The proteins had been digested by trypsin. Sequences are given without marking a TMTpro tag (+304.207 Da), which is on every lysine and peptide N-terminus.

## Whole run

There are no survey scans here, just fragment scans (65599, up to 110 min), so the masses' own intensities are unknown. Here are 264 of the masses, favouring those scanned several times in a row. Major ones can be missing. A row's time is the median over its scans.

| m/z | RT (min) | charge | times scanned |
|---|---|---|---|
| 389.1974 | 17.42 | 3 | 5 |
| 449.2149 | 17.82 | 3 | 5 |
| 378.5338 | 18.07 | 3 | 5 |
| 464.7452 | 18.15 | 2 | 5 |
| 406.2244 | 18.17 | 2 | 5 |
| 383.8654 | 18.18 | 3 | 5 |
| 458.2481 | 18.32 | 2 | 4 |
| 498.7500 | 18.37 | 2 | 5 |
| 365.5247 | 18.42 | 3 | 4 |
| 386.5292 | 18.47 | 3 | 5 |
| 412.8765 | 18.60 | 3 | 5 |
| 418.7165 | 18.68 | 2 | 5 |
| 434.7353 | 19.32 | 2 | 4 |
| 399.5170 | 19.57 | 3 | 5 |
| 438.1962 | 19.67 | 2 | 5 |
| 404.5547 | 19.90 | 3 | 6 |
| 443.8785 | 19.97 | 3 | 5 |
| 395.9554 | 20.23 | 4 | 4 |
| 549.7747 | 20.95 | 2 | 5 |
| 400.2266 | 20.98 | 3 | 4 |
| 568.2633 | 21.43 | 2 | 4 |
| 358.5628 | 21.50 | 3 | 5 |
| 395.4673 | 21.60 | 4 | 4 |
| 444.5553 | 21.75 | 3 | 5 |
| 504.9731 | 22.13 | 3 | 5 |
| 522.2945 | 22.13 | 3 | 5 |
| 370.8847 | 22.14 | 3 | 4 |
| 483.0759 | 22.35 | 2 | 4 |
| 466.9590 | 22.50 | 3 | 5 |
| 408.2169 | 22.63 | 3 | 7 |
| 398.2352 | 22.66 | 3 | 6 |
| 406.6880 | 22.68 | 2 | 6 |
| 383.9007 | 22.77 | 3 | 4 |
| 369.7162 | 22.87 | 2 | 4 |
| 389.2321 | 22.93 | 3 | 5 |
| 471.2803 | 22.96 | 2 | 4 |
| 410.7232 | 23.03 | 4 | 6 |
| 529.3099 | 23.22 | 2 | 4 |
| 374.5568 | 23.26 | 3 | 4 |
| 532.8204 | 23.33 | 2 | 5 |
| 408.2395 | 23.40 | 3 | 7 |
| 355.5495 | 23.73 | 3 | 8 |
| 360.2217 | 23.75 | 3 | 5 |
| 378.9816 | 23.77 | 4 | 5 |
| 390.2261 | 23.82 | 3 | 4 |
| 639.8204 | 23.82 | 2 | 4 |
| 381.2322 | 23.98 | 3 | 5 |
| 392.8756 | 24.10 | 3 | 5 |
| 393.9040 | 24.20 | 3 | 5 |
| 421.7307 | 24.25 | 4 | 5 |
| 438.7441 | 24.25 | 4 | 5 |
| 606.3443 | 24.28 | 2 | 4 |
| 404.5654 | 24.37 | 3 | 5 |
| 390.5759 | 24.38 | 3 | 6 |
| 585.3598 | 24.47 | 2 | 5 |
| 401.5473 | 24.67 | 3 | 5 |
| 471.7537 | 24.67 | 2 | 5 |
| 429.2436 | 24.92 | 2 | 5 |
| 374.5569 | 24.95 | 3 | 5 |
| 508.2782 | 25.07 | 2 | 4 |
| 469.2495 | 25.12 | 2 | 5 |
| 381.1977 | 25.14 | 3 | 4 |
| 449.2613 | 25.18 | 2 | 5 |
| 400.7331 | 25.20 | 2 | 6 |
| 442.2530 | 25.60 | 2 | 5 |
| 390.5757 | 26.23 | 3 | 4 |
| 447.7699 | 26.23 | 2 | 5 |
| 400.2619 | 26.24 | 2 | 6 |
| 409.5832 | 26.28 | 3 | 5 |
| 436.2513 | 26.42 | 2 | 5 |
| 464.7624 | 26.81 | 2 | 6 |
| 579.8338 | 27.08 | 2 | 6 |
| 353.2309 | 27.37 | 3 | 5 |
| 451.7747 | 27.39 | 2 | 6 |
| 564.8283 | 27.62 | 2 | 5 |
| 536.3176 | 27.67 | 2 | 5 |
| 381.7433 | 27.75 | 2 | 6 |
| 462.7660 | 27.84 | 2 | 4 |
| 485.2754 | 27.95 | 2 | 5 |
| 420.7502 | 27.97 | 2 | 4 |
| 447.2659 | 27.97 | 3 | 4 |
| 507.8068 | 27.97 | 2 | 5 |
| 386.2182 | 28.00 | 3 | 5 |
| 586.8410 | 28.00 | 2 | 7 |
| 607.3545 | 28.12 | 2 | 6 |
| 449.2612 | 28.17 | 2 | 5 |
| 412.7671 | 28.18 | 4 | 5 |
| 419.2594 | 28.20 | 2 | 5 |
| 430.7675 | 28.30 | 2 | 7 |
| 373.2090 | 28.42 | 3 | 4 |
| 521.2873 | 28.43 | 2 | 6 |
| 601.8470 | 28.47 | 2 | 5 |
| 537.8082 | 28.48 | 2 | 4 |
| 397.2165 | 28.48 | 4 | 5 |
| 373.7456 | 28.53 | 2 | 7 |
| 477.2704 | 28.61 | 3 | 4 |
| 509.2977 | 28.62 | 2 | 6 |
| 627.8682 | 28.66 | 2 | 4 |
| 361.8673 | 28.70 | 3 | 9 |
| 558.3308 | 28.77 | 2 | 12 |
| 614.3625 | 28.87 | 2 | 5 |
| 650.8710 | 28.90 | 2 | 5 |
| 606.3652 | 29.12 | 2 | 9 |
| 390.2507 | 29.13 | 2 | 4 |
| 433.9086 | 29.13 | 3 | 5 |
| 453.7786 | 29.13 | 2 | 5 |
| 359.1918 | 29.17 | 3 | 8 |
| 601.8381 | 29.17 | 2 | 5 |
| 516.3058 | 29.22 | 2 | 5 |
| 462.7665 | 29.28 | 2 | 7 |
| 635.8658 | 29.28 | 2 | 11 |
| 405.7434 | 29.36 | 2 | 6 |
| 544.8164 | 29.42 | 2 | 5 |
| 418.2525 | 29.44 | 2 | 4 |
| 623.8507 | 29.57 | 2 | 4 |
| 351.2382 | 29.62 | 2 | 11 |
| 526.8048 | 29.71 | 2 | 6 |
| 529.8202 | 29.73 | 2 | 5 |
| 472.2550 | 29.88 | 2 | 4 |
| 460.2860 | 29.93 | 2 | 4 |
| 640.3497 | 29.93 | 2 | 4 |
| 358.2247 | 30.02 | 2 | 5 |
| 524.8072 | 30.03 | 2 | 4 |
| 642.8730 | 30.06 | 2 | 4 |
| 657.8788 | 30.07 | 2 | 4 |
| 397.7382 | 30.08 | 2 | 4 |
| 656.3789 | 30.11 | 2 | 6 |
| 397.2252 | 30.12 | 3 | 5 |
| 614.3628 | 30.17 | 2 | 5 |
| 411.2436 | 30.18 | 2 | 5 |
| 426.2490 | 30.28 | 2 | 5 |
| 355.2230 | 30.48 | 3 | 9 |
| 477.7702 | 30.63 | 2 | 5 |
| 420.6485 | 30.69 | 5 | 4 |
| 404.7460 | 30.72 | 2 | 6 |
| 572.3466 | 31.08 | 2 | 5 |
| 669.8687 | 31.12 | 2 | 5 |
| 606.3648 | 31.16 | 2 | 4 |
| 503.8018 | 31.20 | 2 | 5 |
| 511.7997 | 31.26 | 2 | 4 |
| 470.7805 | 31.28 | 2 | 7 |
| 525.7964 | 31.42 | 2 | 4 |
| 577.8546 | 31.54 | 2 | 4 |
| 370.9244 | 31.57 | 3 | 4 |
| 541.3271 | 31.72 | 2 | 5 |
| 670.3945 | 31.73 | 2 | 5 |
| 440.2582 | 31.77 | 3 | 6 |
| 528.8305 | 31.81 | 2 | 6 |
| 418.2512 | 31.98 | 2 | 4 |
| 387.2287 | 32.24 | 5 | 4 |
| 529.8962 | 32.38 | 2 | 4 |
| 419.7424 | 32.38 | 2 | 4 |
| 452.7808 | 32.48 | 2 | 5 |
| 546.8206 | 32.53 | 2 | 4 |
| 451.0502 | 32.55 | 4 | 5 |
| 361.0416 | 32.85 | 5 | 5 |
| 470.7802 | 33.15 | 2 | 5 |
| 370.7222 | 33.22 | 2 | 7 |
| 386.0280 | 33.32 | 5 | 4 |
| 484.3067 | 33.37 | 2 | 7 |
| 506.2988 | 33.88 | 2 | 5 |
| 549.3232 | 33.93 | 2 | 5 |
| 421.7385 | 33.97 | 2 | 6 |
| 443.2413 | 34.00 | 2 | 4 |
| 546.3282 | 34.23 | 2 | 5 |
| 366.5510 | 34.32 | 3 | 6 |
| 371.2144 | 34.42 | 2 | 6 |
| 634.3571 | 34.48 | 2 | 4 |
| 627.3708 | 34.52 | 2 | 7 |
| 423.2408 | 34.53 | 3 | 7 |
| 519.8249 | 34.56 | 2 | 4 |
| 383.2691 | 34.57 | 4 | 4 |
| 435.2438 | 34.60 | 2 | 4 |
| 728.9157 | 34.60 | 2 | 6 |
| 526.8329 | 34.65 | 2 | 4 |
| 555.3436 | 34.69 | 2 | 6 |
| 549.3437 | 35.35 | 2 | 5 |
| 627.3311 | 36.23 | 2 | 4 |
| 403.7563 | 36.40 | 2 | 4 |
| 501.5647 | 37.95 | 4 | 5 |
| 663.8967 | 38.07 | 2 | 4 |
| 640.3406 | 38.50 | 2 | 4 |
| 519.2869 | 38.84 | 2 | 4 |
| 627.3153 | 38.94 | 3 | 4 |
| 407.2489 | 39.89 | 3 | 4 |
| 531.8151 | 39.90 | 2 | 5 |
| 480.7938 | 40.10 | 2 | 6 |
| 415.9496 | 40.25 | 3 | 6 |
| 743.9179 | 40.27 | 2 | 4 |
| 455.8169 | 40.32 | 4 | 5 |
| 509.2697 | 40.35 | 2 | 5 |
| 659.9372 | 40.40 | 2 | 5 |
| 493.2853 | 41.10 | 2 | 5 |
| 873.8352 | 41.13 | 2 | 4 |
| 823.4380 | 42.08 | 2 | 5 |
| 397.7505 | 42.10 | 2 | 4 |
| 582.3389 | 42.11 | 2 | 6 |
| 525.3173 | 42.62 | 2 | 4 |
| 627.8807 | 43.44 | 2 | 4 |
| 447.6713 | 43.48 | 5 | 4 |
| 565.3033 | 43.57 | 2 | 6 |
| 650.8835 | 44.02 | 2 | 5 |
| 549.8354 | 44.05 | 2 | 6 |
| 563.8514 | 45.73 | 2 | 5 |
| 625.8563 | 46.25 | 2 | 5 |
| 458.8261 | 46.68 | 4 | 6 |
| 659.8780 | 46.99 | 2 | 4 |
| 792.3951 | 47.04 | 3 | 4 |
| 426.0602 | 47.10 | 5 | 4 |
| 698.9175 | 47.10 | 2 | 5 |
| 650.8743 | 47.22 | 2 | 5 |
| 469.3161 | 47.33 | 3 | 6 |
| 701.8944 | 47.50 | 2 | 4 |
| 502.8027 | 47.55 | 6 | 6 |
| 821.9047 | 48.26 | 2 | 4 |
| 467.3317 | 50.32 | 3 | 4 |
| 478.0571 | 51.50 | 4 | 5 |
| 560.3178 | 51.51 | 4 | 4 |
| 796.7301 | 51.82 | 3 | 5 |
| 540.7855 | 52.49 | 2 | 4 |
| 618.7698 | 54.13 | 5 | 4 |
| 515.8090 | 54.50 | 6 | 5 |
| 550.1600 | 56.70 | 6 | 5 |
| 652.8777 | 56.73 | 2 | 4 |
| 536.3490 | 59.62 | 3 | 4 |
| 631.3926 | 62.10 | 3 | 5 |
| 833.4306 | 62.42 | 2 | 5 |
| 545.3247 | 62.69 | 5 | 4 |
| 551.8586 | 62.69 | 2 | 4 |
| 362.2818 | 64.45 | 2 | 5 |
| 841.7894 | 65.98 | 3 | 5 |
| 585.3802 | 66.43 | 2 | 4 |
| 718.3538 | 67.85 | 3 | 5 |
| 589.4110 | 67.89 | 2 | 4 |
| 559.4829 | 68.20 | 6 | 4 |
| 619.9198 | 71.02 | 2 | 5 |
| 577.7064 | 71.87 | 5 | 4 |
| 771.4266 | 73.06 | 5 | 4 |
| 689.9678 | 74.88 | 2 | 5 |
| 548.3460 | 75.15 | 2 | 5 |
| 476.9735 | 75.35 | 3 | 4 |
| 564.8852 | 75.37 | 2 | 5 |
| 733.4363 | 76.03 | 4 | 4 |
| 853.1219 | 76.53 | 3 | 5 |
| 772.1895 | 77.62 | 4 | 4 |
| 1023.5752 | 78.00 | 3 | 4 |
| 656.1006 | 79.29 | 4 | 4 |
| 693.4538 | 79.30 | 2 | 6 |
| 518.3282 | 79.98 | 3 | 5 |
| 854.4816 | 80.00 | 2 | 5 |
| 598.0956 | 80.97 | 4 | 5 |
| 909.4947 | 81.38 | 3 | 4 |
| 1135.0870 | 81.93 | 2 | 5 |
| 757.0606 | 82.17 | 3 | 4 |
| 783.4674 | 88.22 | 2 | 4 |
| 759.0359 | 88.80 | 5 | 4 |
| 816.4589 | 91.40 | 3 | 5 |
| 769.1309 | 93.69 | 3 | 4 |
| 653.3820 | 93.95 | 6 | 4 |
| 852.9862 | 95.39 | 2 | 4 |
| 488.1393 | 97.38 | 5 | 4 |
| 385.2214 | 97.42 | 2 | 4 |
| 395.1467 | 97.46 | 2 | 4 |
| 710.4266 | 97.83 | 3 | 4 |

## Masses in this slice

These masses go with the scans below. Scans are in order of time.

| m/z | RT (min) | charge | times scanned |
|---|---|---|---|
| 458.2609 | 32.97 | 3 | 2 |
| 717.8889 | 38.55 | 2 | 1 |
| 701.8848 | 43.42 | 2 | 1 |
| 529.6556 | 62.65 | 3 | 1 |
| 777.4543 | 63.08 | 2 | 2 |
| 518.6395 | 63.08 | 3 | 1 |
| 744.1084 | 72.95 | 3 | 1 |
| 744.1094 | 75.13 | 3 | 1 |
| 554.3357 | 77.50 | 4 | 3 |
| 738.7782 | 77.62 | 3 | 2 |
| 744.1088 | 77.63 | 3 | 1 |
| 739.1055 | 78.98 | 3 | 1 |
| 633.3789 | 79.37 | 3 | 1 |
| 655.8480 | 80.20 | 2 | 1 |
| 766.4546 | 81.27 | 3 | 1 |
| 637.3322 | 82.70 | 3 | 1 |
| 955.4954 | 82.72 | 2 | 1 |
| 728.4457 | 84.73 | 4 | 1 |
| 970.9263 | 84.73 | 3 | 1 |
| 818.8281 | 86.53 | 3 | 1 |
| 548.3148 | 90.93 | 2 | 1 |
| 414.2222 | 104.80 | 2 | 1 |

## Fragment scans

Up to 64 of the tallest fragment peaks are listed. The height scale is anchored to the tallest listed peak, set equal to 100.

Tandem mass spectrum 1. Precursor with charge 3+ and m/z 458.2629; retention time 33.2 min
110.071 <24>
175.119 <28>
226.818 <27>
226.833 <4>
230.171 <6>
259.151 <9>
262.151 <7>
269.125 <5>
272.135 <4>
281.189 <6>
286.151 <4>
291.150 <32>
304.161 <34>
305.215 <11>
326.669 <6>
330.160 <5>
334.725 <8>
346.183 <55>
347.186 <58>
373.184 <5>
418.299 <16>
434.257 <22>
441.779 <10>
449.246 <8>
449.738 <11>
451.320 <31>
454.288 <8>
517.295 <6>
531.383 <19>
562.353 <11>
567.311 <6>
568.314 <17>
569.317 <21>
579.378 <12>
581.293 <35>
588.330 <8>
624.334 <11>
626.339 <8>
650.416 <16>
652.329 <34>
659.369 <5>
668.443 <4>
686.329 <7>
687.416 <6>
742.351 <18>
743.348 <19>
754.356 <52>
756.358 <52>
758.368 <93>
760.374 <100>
Peak labels: 451.320 is y1+ +K; 579.378 is y2+ +Q; 650.416 is y3+ +A; 434.257 is b1+ +E; 581.293 is b2+ +M(ox); 652.329 is b3+ +A; 562.353 is y2-NH3+; 517.295 is b2-CH4SO+; 588.330 is b3-CH4SO+; 659.369 is b4-CH4SO+; 624.334 is a3+; 305.215 is tag ion
Top hit: EM(ox)AAAQK
Conf.: confident
Alternatives: none in contention

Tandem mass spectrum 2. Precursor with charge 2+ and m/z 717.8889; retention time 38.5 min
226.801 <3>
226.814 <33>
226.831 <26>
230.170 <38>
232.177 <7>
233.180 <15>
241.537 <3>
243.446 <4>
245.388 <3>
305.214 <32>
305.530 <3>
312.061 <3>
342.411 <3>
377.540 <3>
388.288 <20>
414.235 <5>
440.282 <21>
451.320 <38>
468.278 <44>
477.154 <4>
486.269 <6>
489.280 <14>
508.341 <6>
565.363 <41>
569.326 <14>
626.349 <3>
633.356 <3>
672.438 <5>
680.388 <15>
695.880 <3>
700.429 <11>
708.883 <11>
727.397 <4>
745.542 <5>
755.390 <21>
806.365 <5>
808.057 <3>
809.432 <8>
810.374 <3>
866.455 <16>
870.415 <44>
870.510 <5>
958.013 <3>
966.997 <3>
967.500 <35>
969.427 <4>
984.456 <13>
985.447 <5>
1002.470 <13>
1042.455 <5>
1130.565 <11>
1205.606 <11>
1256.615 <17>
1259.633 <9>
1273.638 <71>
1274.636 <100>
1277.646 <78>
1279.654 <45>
Peak labels: 451.320 is y1+ +K; 565.363 is y2+ +N; 680.388 is y3+ +D; 809.432 is y4+ +E; 866.455 is y5+ +G; 967.500 is y6+ +T; 468.278 is b1+ +Y; 569.326 is b2+ +T; 626.349 is b3+ +G; 755.390 is b4+ +E; 870.415 is b5+ +D; 984.456 is b6+ +N; 440.282 is a1+; 727.397 is a4+; 708.883 is precursor-H2O++; 305.214 is tag ion
Top hit: YTGEDNK
Conf.: confident
Alternatives: none in contention

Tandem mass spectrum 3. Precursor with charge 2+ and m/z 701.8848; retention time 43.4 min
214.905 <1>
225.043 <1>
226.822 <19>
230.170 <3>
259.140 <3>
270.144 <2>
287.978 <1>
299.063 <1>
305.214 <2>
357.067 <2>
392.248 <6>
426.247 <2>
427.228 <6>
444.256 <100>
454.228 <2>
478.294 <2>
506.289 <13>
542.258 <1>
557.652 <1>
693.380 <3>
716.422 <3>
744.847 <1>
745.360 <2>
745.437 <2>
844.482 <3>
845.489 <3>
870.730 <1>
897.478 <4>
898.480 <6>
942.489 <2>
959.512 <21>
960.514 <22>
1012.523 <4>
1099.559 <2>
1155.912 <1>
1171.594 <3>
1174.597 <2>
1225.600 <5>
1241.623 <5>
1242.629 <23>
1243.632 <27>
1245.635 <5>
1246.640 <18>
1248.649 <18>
Peak labels: 444.256 is y4+; 897.478 is y8+; 392.248 is b1+ +S; 506.289 is b2+ +N; 716.422 is b4+ +PL; 844.482 is b5+ +Q; 959.512 is b6+ +D; 259.140 is y2-NH3+; 426.247 is y4-H2O+; 427.228 is y4-NH3+; 542.258 is y5-NH3+; 942.489 is b6-NH3+; 478.294 is a2+; 270.144 is PAT internal; 454.228 is PLQD internal; 305.214 is tag ion; 960.514 is b6+ isotope
Top hit: SNPLQDPATR
Conf.: confident
Alternatives: none in contention

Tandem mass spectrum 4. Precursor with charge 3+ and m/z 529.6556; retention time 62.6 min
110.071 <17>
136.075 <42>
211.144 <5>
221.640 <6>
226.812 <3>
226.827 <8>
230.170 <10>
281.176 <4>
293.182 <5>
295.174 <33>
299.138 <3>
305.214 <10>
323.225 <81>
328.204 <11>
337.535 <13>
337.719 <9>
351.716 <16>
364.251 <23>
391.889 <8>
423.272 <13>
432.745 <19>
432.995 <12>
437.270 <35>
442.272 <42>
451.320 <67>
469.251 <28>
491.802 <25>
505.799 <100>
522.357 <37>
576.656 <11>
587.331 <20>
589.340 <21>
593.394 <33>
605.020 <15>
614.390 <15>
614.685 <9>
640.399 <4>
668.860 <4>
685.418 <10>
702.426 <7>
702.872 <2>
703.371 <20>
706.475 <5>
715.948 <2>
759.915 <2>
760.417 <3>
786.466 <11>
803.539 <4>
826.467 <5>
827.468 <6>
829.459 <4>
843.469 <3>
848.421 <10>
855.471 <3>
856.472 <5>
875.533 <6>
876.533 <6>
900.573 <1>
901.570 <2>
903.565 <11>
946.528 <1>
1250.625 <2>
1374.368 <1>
Peak labels: 451.320 is y1+ +K; 685.418 is y3+ +AY; 786.466 is y4+ +T; 442.272 is b1+ +H; 221.640 is b1++; 589.340 is b2+ +F; 295.174 is b2++; 702.426 is b3+ +L; 351.716 is b3++; 110.071 is H immonium; 136.075 is Y immonium; 305.214 is tag ion
Top hit: HFLVTAYK
Conf.: confident
Alternatives: none in contention

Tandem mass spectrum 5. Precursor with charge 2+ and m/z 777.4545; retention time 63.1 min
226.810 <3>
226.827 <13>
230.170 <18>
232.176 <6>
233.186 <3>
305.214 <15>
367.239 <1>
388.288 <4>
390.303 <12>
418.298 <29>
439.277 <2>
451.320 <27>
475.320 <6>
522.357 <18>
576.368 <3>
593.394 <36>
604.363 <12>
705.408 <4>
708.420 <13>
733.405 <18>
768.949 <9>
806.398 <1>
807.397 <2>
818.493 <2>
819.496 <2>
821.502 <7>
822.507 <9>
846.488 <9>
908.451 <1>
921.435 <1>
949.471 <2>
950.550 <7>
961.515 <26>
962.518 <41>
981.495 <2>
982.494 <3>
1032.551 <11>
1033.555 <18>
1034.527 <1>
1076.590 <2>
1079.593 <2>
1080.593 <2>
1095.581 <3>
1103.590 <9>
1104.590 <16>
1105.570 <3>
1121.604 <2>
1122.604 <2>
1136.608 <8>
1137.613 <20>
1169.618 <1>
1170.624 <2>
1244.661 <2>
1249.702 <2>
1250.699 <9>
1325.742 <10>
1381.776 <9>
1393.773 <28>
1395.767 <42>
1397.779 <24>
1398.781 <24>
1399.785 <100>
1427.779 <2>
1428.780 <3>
Peak labels: 451.320 is y1+ +K; 522.357 is y2+ +A; 593.394 is y3+ +A; 708.420 is y4+ +D; 821.502 is y5+ +L; 950.550 is y6+ +E; 1079.593 is y7+ +E; 1136.608 is y8+ +G; 418.298 is b1+ +L; 475.320 is b2+ +G; 604.363 is b3+ +E; 733.405 is b4+ +E; 846.488 is b5+ +L; 961.515 is b6+ +D; 1032.551 is b7+ +A; 1103.590 is b8+ +A; 390.303 is a1+; 576.368 is a3+; 705.408 is a4+; 818.493 is a5+; 305.214 is tag ion; 1080.593 is y7+ isotope
Top hit: LGEELDAAK
Conf.: confident
Alternatives: none in contention

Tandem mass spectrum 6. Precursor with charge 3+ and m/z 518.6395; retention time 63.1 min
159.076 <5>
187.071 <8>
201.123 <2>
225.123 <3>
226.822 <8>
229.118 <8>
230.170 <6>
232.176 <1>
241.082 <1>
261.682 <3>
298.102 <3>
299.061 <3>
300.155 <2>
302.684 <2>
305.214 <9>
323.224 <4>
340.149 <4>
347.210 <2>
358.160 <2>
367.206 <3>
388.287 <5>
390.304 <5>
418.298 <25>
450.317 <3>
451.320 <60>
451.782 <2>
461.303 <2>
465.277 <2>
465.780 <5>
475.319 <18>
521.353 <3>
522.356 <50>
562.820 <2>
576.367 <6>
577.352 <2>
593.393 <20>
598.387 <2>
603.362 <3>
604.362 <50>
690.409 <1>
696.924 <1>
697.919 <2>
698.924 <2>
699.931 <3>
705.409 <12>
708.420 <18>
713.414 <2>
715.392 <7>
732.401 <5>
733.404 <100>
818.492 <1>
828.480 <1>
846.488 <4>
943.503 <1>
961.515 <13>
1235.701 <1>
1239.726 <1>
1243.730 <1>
The same neutral mass as scan 5, at another charge and at about the same time. The peaks in common include that scan's b3+, b4+, b5+, b6+, y1+, y2+, y3+ and y4+.
Peak labels: 451.320 is y1+ +K; 522.356 is y2+ +A; 261.682 is y2++; 593.393 is y3+ +A; 708.420 is y4+ +D; 418.298 is b1+ +L; 475.319 is b2+ +G; 604.362 is b3+ +E; 733.404 is b4+ +E; 846.488 is b5+ +L; 961.515 is b6+ +D; 690.409 is y4-H2O+; 715.392 is b4-H2O+; 828.480 is b5-H2O+; 943.503 is b6-H2O+; 390.304 is a1+; 576.367 is a3+; 705.409 is a4+; 818.492 is a5+; 159.076 is GE-CO internal; 187.071 is GE internal; 201.123 is LD-CO internal; 229.118 is LD internal; 300.155 is LDA internal; 340.149 is ELD-H2O internal; 358.160 is ELD internal; 305.214 is tag ion
Top hit: LGEELDAAK
Conf.: confident
Alternatives: none in contention

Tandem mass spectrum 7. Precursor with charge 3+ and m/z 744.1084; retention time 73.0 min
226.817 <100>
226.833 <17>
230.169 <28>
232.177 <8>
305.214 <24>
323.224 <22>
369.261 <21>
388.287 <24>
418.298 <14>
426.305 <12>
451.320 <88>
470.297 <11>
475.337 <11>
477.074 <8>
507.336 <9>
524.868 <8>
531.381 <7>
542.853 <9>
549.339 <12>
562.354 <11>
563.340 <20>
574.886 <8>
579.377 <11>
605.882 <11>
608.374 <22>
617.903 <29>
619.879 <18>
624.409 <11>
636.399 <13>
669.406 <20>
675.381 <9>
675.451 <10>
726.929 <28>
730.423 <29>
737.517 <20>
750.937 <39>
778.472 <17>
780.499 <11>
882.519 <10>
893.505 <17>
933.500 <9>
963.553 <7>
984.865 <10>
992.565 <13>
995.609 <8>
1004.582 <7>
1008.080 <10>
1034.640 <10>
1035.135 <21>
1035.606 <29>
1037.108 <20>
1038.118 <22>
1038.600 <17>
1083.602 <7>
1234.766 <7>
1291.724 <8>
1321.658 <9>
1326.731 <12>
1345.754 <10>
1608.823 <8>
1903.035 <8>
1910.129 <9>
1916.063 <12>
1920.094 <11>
Peak labels: 451.320 is y1+ +K; 579.377 is y2+ +Q; 636.399 is y3+ +G; 778.472 is y5+ +AA; 893.505 is y6+ +D; 992.565 is y7+ +V; 1291.724 is y9+ +WI; 737.517 is b1+ +K; 369.261 is b1++; 470.297 is b2++ +W(ox); 563.340 is b3++ +W; 619.879 is b4++ +I; 669.406 is b5++ +V; 726.929 is b6++ +D; 562.354 is y2-NH3+; 305.214 is tag ion
Top hit: KW(ox)WIVDAAGQK
Conf.: probable
Alternatives: none in contention

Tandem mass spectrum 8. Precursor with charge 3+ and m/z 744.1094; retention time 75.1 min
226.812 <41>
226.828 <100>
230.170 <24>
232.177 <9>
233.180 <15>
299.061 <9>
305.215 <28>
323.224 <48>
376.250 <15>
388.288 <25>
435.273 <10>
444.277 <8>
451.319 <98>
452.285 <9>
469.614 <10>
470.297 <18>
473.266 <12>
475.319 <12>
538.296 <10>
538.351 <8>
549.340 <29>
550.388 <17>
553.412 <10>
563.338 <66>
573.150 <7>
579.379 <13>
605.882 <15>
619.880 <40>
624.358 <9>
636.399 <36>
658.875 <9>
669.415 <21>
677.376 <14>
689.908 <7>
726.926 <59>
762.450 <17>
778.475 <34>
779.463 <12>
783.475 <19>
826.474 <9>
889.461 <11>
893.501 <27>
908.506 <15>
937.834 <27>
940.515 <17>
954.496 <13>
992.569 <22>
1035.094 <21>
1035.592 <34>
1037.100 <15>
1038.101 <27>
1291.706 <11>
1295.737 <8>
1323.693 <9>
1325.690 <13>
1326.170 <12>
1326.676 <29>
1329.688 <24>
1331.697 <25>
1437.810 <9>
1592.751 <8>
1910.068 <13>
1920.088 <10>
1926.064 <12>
The same precursor as scan 7, but 2 min later. Recurring here: scan 7's b5++, b6++, y1+, y2+, y3+, y5+, y6+ and y7+.
Peak labels: 451.319 is y1+ +K; 579.379 is y2+ +Q; 636.399 is y3+ +G; 778.475 is y5+ +AA; 893.501 is y6+ +D; 992.569 is y7+ +V; 470.297 is b2++ +KW(ox); 563.338 is b3++ +W; 619.880 is b4++ +I; 669.415 is b5++ +V; 726.926 is b6++ +D; 762.450 is b7++ +A; 826.474 is b9++ +AG; 305.215 is tag ion
Top hit: KW(ox)WIVDAAGQK
Conf.: likely
Alternatives: KWW(ox)IVDAAGQK, unlikely

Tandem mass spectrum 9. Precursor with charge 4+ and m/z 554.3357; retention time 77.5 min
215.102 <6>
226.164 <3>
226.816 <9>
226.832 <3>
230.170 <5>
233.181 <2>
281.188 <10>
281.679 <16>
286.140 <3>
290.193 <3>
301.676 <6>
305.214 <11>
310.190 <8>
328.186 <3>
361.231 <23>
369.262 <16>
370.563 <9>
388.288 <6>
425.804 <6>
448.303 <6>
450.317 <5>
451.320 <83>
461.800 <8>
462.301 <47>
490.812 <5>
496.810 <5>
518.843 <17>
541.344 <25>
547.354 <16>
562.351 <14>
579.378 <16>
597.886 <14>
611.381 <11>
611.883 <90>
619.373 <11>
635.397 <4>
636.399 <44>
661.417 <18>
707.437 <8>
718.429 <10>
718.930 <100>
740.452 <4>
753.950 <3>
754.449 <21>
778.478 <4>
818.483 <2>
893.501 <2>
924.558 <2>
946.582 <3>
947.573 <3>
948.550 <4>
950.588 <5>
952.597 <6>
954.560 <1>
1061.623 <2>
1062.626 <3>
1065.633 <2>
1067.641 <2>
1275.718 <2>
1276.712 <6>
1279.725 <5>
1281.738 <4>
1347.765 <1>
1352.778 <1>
Relative to scan 7, the neutral mass is about 15.99 Da lighter. Shared peaks include scan 7's b1++, y1+, y2+, y3+, y5+ and y6+. Shifted by that mass, divided by the ion's charge: that scan's b2++ to 462.301, b4++ to 611.883, b5++ to 661.417, b6++ to 718.930.
Peak labels: 451.320 is y1+ +K; 226.164 is y1++; 579.378 is y2+ +Q; 290.193 is y2++; 636.399 is y3+ +G; 707.437 is y4+ +A; 778.478 is y5+ +A; 893.501 is y6+ +D; 369.262 is b1++ +K; 462.301 is b2++ +W; 611.883 is b4++ +WI; 661.417 is b5++ +V; 718.930 is b6++ +D; 754.449 is b7++ +A; 818.483 is b9++ +AG; 562.351 is y2-NH3+; 281.679 is y2-NH3++; 619.373 is y3-NH3+; 310.190 is y3-NH3++; 215.102 is VD internal; 286.140 is VDA internal; 328.186 is IVD internal; 305.214 is tag ion
Top hit: KWWIVDAAGQK
Conf.: confident
Alternatives: none in contention

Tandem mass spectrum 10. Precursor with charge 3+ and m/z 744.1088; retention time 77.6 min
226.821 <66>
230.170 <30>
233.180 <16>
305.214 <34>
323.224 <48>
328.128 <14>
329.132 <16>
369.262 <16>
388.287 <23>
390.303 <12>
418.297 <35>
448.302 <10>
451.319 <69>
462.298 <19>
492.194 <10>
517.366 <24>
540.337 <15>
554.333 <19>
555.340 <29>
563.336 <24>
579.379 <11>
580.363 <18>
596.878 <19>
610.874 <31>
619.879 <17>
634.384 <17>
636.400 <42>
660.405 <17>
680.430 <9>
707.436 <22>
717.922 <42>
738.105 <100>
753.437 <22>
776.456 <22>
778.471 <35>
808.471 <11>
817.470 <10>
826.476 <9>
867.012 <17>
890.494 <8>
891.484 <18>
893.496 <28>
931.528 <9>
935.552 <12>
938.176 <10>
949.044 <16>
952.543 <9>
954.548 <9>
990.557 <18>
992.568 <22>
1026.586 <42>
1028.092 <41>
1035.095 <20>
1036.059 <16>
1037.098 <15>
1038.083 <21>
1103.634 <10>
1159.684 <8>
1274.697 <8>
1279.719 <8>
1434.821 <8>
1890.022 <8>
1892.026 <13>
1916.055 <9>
The same precursor as scan 7, but 5 min later. A modification may sit on another residue here, which would move the fragments between the two sites. The peaks in common include that scan's b3++, b4++, y1+, y2+, y3+, y5+, y6+ and y7+.
Peak labels: 451.319 is y1+ +K; 579.379 is y2+ +Q; 636.400 is y3+ +G; 707.436 is y4+ +A; 778.471 is y5+ +A; 893.496 is y6+ +D; 992.568 is y7+ +V; 369.262 is b1++ +K; 462.298 is b2++ +W; 563.336 is b3++ +W(ox); 619.879 is b4++ +I; 826.476 is b9++; 890.494 is b10++ +Q; 554.333 is b3-H2O++; 610.874 is b4-H2O++; 660.405 is b5-H2O++; 1434.821 is b6-H2O+; 717.922 is b6-H2O++; 753.437 is b7-H2O++; 817.470 is b9-H2O++; 738.105 is precursor-H2O+++; 305.214 is tag ion
Top hit: KWW(ox)IVDAAGQK
Conf.: likely
Alternatives: KW(ox)WIVDAAGQK, unlikely

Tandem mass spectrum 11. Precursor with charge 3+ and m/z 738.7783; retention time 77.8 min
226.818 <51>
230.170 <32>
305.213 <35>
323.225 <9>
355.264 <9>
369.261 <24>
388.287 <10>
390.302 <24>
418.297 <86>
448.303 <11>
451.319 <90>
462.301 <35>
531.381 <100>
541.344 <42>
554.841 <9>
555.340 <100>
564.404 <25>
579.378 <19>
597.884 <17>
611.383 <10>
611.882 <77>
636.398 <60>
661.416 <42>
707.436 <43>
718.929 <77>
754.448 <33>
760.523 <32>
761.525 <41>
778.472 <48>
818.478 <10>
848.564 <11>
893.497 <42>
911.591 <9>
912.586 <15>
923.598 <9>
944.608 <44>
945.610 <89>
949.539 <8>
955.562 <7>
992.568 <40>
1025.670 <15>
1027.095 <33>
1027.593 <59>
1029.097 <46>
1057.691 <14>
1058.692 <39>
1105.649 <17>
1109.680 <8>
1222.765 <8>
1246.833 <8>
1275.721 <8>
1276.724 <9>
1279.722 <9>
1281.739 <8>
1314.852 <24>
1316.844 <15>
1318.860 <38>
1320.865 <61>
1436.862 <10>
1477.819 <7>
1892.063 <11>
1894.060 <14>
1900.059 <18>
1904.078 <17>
Same neutral mass as scan 9, at another charge and at about the same time. Shared peaks include that scan's b7++, b9++, y1+, y2+, y3+, y4+, y5+ and y6+.
Peak labels: 451.319 is y1+ +K; 579.378 is y2+ +Q; 636.398 is y3+ +G; 707.436 is y4+ +A; 778.472 is y5+ +A; 893.497 is y6+ +D; 992.568 is y7+ +V; 1105.649 is y8+ +I; 1477.819 is y10+ +WW; 369.261 is b1++ +K; 923.598 is b2+ +W; 462.301 is b2++; 1109.680 is b3+ +W; 555.340 is b3++; 1222.765 is b4+ +I; 611.882 is b4++; 661.416 is b5++ +V; 1436.862 is b6+ +D; 718.929 is b6++; 754.448 is b7++ +A; 818.478 is b9++ +AG; 305.213 is tag ion
Top hit: KWWIVDAAGQK
Conf.: confident
Alternatives: none in contention

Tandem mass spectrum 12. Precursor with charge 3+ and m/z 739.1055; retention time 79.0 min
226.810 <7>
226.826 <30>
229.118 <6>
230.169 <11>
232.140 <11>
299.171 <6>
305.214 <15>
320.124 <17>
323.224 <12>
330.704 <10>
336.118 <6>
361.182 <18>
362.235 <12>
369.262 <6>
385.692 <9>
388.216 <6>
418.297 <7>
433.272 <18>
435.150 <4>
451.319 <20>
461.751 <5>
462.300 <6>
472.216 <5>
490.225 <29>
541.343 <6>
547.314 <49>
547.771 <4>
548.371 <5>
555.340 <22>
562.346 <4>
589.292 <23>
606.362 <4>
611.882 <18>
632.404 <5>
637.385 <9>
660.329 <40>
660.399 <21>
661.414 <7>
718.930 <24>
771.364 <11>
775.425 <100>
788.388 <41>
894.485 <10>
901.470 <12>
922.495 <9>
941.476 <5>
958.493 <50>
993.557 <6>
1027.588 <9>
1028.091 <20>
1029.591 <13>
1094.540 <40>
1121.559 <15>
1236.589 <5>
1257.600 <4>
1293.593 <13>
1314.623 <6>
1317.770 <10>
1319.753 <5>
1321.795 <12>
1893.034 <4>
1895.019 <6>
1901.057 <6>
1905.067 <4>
Against scan 9, the neutral mass is about 0.98 Da heavier. Recurring here: scan 9's b1++, b2++, b4++, b5++, b6++ and y1+. Moved by the same mass: scan 9's y3+ to 637.385, y6+ to 894.485.
Peak labels: 451.319 is y1+ +K; 637.385 is y3+ +GQ(deam); 894.485 is y6+ +DAA; 993.557 is y7+ +V; 369.262 is b1++ +K; 462.300 is b2++ +W; 555.340 is b3++ +W; 611.882 is b4++ +I; 661.414 is b5++ +V; 718.930 is b6++ +D; 305.214 is tag ion
Top hit: KWWIVDAAGQ(deam)K
Conf.: probable
Alternatives: none in contention

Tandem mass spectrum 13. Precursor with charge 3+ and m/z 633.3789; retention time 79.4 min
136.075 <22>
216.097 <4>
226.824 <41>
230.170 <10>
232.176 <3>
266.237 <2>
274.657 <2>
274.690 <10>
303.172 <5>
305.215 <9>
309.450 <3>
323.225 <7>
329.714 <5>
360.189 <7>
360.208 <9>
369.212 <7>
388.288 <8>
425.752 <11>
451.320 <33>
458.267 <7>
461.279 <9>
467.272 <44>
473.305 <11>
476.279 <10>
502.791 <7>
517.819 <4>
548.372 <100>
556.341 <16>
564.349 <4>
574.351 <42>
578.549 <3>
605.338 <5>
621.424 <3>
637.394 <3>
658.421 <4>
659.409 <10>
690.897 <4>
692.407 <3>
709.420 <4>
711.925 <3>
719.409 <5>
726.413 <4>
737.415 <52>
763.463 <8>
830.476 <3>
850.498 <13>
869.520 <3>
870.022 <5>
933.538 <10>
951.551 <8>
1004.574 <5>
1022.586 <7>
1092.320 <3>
Peak labels: 451.320 is y1+ +K; 548.372 is y2+ +P; 274.690 is y2++; 763.463 is y4+ +SQ; 473.305 is b2+ +PA; 574.351 is b3+ +T; 737.415 is b4+ +Y; 850.498 is b5+ +L; 951.551 is b6+ +T; 1022.586 is b7+ +A; 658.421 is y3-H2O+; 659.409 is y3-NH3+; 556.341 is b3-H2O+; 719.409 is b4-H2O+; 933.538 is b6-H2O+; 1004.574 is b7-H2O+; 709.420 is a4+; 216.097 is SQ internal; 136.075 is Y immonium; 305.215 is tag ion
Top hit: PATYLTALSQPK
Conf.: confident
Alternatives: none in contention

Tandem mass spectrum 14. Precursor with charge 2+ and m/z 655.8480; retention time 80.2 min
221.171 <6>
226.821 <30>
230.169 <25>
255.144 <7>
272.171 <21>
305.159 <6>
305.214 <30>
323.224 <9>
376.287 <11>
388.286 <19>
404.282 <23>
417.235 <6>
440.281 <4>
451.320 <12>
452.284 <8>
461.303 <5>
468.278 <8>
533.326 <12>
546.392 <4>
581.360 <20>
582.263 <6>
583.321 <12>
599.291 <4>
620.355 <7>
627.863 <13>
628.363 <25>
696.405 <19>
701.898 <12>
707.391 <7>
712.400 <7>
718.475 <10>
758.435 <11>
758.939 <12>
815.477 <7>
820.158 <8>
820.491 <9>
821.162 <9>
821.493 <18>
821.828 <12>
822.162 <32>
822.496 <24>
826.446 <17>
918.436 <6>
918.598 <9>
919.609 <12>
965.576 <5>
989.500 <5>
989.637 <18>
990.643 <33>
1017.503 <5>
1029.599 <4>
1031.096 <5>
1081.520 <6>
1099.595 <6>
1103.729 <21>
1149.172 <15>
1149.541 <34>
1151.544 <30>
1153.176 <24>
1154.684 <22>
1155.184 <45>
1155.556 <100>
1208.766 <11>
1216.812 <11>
Peak labels: 599.291 is y4+; 468.278 is b1+ +Y; 581.360 is b2+ +L; 712.400 is b3+ +M; 826.446 is b4+ +N; 989.500 is b5+ +Y; 305.159 is y2-NH3+; 582.263 is y4-NH3+; 440.281 is a1+; 305.214 is tag ion
Top hit: YLMNYFR
Conf.: probable
Alternatives: none in contention
Probable co-eluting peptide: VESSKDFLIATLKPR/4 at m/z 654.90, with 272.171 is y2+; 533.326 is b2+; 620.355 is b3+; 707.391 is b4+; 918.598 is y5+; 989.637 is y6+

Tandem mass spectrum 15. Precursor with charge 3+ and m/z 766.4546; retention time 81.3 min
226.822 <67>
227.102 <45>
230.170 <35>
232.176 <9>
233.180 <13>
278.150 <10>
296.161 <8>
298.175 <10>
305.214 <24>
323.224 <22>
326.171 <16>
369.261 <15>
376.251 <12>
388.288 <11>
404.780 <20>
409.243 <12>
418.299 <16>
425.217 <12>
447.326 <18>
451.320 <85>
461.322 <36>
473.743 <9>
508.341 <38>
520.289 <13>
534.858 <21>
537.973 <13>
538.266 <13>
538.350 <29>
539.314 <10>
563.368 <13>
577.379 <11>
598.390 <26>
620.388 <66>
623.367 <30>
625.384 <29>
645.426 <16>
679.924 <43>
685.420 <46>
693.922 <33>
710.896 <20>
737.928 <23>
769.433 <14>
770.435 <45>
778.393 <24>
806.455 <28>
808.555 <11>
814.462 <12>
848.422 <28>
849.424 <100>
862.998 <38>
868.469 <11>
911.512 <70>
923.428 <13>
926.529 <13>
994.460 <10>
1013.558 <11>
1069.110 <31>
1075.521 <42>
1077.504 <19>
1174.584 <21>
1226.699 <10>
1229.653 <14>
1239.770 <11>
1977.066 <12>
Peak labels: 451.320 is y1+ +K; 598.390 is y2+ +F; 685.420 is y3+ +S; 814.462 is y4+ +E; 911.512 is y5+ +P; 1229.653 is y8+ +GNF; 369.261 is b1++ +K; 808.555 is b2+ +A; 404.780 is b2++; 461.322 is b3++ +I; 534.858 is b4++ +F; 563.368 is b5++ +G; 1239.770 is b6+ +N; 620.388 is b6++; 693.922 is b7++ +F; 305.214 is tag ion
Top hit: KAIFGNFPESFK
Conf.: confident
Alternatives: none in contention
Probable co-eluting peptide: QETDAPEVLSGVFDGK/3 at m/z 767.41, with 508.341 is y2+; 623.367 is y3+; 770.435 is y4+; 778.393 is b4+; 849.424 is b5+; 926.529 is y6+; 1013.558 is y7+; 1075.521 is b7+; 1174.584 is b8+

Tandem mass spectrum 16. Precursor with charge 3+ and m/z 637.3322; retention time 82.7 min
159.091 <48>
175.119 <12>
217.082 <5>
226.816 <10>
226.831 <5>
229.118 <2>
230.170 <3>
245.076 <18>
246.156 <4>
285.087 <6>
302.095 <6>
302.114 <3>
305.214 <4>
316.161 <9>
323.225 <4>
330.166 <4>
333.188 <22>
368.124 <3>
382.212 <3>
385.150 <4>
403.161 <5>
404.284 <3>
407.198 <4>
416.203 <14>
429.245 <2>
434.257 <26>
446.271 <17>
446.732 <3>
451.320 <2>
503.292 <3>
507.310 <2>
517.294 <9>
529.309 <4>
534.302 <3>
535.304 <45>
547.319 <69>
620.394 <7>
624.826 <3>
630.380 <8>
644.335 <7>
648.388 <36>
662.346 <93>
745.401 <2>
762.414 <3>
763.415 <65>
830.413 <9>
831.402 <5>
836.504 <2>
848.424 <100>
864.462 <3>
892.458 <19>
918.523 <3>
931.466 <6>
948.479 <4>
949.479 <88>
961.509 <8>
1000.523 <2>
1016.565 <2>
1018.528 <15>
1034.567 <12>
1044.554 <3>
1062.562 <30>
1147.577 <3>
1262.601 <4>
Peak labels: 175.119 is y1+ +R; 246.156 is y2+ +A; 333.188 is y3+ +S; 446.271 is y4+ +L; 547.319 is y5+ +T; 662.346 is y6+ +D; 848.424 is y7+ +W; 961.509 is y8+ +L; 1018.528 is y9+ +G; 1147.577 is y10+ +E; 1262.601 is y11+ +D; 434.257 is b1+ +E; 535.304 is b2+ +T; 648.388 is b3+ +I; 763.415 is b4+ +D; 892.458 is b5+ +E; 949.479 is b6+ +G; 1062.562 is b7+ +L; 316.161 is y3-NH3+; 429.245 is y4-NH3+; 529.309 is y5-H2O+; 644.335 is y6-H2O+; 830.413 is y7-H2O+; 831.402 is y7-NH3+; 416.203 is y7-NH3++; 1000.523 is y9-H2O+; 517.294 is b2-H2O+; 630.380 is b3-H2O+; 745.401 is b4-H2O+; 931.466 is b6-H2O+; 1044.554 is b7-H2O+; 507.310 is a2+; 620.394 is a3+; 864.462 is a5+; 1034.567 is a7+; 217.082 is DT internal; 229.118 is ID internal; 245.076 is DE internal; 302.114 is WD internal; 330.166 is TID internal; 385.150 is WDT-H2O internal; 403.161 is WDT internal; 159.091 is W immonium; 305.214 is tag ion
Top hit: ETIDEGLWDTLSAR
Conf.: confident
Alternatives: none in contention

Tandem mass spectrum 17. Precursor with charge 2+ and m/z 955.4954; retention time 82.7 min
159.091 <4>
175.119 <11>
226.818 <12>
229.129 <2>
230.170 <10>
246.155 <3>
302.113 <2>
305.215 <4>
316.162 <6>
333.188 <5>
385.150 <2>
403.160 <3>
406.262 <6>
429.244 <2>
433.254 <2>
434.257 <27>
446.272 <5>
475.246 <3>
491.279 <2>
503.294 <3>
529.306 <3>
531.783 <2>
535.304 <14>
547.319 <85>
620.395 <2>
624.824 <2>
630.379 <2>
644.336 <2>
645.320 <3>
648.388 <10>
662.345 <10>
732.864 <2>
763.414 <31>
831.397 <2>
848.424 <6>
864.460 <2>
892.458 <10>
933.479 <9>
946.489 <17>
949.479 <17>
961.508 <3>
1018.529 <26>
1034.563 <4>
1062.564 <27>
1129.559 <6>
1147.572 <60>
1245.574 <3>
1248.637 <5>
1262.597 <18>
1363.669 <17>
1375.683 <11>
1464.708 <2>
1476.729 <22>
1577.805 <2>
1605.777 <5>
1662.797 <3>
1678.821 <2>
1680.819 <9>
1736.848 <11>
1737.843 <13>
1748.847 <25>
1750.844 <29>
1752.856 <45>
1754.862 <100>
Same neutral mass as scan 16, at another charge and at about the same time. The peaks in common include that scan's y4+, y5+, y6+, y7+, y8+, y9+, y10+ and y11+.
Peak labels: 175.119 is y1+ +R; 246.155 is y2+ +A; 333.188 is y3+ +S; 446.272 is y4+ +L; 547.319 is y5+ +T; 662.345 is y6+ +D; 848.424 is y7+ +W; 961.508 is y8+ +L; 1018.529 is y9+ +G; 1147.572 is y10+ +E; 1262.597 is y11+ +D; 1375.683 is y12+ +I; 1476.729 is y13+ +T; 434.257 is b1+ +E; 535.304 is b2+ +T; 648.388 is b3+ +I; 763.414 is b4+ +D; 892.458 is b5+ +E; 949.479 is b6+ +G; 1062.564 is b7+ +L; 1248.637 is b8+ +W; 1363.669 is b9+ +D; 1464.708 is b10+ +T; 1577.805 is b11+ +L; 229.129 is y2-NH3+; 316.162 is y3-NH3+; 429.244 is y4-NH3+; 529.306 is y5-H2O+; 644.336 is y6-H2O+; 645.320 is y6-NH3+; 831.397 is y7-NH3+; 1129.559 is y10-H2O+; 1245.574 is y11-NH3+; 630.379 is b3-H2O+; 406.262 is a1+; 620.395 is a3+; 864.460 is a5+; 1034.563 is a7+; 946.489 is precursor-H2O++; 302.113 is WD internal; 385.150 is WDT-H2O internal; 403.160 is WDT internal; 159.091 is W immonium; 305.215 is tag ion
Top hit: ETIDEGLWDTLSAR
Conf.: confident
Alternatives: none in contention

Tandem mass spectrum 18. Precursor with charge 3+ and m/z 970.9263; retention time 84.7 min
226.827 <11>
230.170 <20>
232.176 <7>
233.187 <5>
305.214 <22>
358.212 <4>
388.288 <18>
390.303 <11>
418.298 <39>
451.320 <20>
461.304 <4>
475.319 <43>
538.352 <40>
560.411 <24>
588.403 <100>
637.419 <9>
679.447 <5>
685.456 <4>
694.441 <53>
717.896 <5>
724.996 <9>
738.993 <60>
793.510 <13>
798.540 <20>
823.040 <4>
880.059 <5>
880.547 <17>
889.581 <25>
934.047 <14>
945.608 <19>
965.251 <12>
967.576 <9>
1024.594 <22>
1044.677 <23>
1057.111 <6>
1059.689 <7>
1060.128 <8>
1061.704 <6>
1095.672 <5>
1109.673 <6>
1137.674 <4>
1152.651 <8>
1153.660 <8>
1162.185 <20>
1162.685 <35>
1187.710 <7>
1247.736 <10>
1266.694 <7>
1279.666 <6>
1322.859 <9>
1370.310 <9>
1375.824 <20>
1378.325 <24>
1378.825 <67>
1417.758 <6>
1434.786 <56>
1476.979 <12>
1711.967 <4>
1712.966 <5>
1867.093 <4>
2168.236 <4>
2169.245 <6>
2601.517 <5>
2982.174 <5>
Peak labels: 451.320 is y1+ +K; 538.352 is y2+ +S; 637.419 is y3+ +V; 694.441 is y4+ +G; 793.510 is y5+ +V; 880.547 is y6+ +S; 967.576 is y7+ +S; 1024.594 is y8+ +G; 1152.651 is y9+ +Q; 1266.694 is y10+ +N; 1434.786 is y12+ +PA; 717.896 is y12++; 1867.093 is y13+ +K; 934.047 is y13++; 1057.111 is y15++ +FV; 1162.185 is y17++ +PL; 418.298 is b1+ +L; 475.319 is b2+ +G; 588.403 is b3+ +L; 685.456 is b4+ +P; 798.540 is b5+ +L; 945.608 is b6+ +F; 1044.677 is b7+ +V; 1476.979 is b8+ +K; 738.993 is b8++; 823.040 is b10++ +PA; 880.059 is b11++ +N; 1137.674 is b17++; 1417.758 is y12-NH3+; 390.303 is a1+; 560.411 is a3+; 965.251 is precursor-NH3+++; 358.212 is PLF internal; 679.447 is FVK internal; 889.581 is PLFVK internal; 305.214 is tag ion; 1153.660 is y9+ isotope; 1162.685 is y17++ isotope
Top hit: LGLPLFVKPANQGSSVGVSK
Conf.: confident
Alternatives: none in contention

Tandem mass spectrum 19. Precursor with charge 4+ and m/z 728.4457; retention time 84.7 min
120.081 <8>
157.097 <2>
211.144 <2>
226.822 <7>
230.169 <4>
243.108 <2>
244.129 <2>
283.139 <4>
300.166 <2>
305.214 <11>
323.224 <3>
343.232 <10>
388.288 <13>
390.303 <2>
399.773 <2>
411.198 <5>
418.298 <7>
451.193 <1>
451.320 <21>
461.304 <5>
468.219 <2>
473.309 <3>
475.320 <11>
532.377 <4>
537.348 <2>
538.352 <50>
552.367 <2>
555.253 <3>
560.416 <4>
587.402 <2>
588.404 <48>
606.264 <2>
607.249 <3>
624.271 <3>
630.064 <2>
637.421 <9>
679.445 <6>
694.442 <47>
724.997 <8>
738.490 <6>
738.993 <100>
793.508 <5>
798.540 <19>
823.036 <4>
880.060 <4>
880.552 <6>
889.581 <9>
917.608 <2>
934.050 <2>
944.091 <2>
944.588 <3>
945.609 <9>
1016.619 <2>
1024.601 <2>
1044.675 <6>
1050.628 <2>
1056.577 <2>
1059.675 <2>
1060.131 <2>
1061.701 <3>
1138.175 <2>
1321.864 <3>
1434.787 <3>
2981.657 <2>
The same neutral mass as scan 18, at another charge and at about the same time. The peaks in common include that scan's y1+, y2+, y3+, y4+, y5+, y8+, y12+ and y13++.
Peak labels: 451.320 is y1+ +K; 538.352 is y2+ +S; 637.421 is y3+ +V; 694.442 is y4+ +G; 793.508 is y5+ +V; 1024.601 is y8+ +GSS; 1434.787 is y12+; 934.050 is y13++ +K; 418.298 is b1+ +L; 475.320 is b2+ +G; 588.404 is b3+ +L; 798.540 is b5+ +PL; 945.609 is b6+ +F; 1044.675 is b7+ +V; 738.993 is b8++ +K; 823.036 is b10++ +PA; 880.060 is b11++ +N; 944.091 is b12++ +Q; 1050.628 is b15-H2O++; 390.303 is a1+; 917.608 is a6+; 157.097 is VG internal; 211.144 is LP internal; 243.108 is NQ internal; 244.129 is SVG internal; 283.139 is PAN internal; 411.198 is PANQ internal; 468.219 is PANQG internal; 532.377 is VK internal; 555.253 is PANQGS internal; 679.445 is FVK internal; 889.581 is PLFVK internal; 120.081 is F immonium; 305.214 is tag ion; 944.588 is b12++ isotope
Top hit: LGLPLFVKPANQGSSVGVSK
Conf.: confident
Alternatives: none in contention

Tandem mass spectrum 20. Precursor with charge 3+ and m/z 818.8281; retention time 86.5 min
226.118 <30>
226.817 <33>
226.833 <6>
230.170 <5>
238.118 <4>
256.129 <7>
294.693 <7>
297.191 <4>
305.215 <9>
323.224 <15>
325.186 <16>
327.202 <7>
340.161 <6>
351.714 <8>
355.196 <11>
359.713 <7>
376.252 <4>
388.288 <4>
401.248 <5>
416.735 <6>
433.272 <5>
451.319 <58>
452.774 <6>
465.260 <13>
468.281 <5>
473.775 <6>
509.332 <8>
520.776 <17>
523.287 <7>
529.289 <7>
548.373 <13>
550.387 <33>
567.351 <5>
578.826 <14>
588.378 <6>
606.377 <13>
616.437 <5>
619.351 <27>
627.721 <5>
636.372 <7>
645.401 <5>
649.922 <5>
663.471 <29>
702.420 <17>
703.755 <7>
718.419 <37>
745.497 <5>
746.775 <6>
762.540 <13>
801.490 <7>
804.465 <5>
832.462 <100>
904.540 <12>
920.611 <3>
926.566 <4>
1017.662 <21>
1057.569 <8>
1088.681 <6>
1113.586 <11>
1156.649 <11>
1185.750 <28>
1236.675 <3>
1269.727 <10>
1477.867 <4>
Peak labels: 451.319 is y1+ +K; 550.387 is y2+ +V; 663.471 is y3+ +L; 762.540 is y4+ +V; 920.611 is y6+ +SA; 1017.662 is y7+ +P; 509.332 is y7++; 1185.750 is y9+ +PA; 649.922 is y10++ +L; 376.252 is b1+ +A; 433.272 is b2+ +G; 619.351 is b3+ +W; 718.419 is b4+ +V; 832.462 is b5+ +N; 1057.569 is b7+ +PQ; 1156.649 is b8+ +V; 1269.727 is b9+ +L; 804.465 is a5+; 226.118 is PQ internal; 238.118 is APS-H2O internal; 256.129 is APS internal; 325.186 is PQV internal; 340.161 is NPQ internal; 355.196 is PSAV internal; 468.281 is PSAVL internal; 523.287 is PAPSAV internal; 567.351 is PSAVLV internal; 305.215 is tag ion
Top hit: AGWVNPQVLPAPSAVLVK
Conf.: confident
Alternatives: none in contention

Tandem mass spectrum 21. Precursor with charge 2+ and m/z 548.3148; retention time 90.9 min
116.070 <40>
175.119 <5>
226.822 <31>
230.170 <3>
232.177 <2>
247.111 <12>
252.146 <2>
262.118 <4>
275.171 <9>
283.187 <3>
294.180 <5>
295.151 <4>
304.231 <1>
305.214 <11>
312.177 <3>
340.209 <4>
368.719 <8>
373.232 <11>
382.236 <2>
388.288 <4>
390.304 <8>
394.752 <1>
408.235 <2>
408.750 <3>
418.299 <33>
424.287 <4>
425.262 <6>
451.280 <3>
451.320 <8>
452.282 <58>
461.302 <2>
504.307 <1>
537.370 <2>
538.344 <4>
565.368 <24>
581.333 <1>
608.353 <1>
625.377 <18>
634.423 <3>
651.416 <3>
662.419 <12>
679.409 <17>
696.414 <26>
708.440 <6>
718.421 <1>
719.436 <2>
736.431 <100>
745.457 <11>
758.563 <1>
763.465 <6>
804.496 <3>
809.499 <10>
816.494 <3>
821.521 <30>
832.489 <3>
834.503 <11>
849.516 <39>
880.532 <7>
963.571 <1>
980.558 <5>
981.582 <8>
Peak labels: 116.070 is y1+ +P; 247.111 is y2+ +M; 418.299 is b1+ +L; 565.368 is b2+ +F; 679.409 is b3+ +N; 736.431 is b4+ +G; 849.516 is b5+ +L; 980.558 is b6+ +M; 718.421 is b4-H2O+; 832.489 is b5-NH3+; 390.304 is a1+; 537.370 is a2+; 651.416 is a3+; 708.440 is a4+; 821.521 is a5+; 262.118 is FN internal; 305.214 is tag ion
Top hit: LFNGLMP
Conf.: confident
Alternatives: none in contention
Probable co-eluting peptide: FPITAIASILHR/3 at m/z 548.34, with 175.119 is y1+; 312.177 is y2+; 425.262 is y3+; 538.344 is y4+; 625.377 is y5+; 662.419 is b3+; 696.414 is y6+; 763.465 is b4+; 809.499 is y7+; 834.503 is b5+; 880.532 is y8+; 981.582 is y9+

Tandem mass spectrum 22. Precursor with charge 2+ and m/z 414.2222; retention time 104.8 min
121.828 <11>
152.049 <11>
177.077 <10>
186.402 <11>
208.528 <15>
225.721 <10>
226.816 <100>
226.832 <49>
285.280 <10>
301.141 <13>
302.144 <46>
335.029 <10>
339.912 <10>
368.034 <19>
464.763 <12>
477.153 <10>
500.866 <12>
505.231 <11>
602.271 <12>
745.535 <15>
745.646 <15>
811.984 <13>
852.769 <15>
Peak labels: no assignments
Top hit: none found

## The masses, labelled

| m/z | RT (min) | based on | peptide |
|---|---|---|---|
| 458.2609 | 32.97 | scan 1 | EM(ox)AAAQK |
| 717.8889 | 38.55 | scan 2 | YTGEDNK |
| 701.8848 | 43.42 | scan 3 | SNPLQDPATR |
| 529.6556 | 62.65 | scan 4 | HFLVTAYK |
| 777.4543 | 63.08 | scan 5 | LGEELDAAK |
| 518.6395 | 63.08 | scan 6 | LGEELDAAK |
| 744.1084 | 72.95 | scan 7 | KW(ox)WIVDAAGQK |
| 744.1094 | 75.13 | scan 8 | KW(ox)WIVDAAGQK (uncertain) |
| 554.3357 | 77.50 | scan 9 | KWWIVDAAGQK |
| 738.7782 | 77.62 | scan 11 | KWWIVDAAGQK |
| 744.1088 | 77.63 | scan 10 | KWW(ox)IVDAAGQK (uncertain) |
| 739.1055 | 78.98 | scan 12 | KWWIVDAAGQ(deam)K |
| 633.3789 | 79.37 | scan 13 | PATYLTALSQPK |
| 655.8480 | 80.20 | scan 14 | YLMNYFR |
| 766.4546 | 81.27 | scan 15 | KAIFGNFPESFK |
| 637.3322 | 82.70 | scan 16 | ETIDEGLWDTLSAR |
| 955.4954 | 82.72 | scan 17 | ETIDEGLWDTLSAR |
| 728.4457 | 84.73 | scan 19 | LGLPLFVKPANQGSSVGVSK |
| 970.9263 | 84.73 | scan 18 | LGLPLFVKPANQGSSVGVSK |
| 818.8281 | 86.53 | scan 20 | AGWVNPQVLPAPSAVLVK |
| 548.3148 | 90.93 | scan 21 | LFNGLMP |
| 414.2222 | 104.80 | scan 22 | not assigned |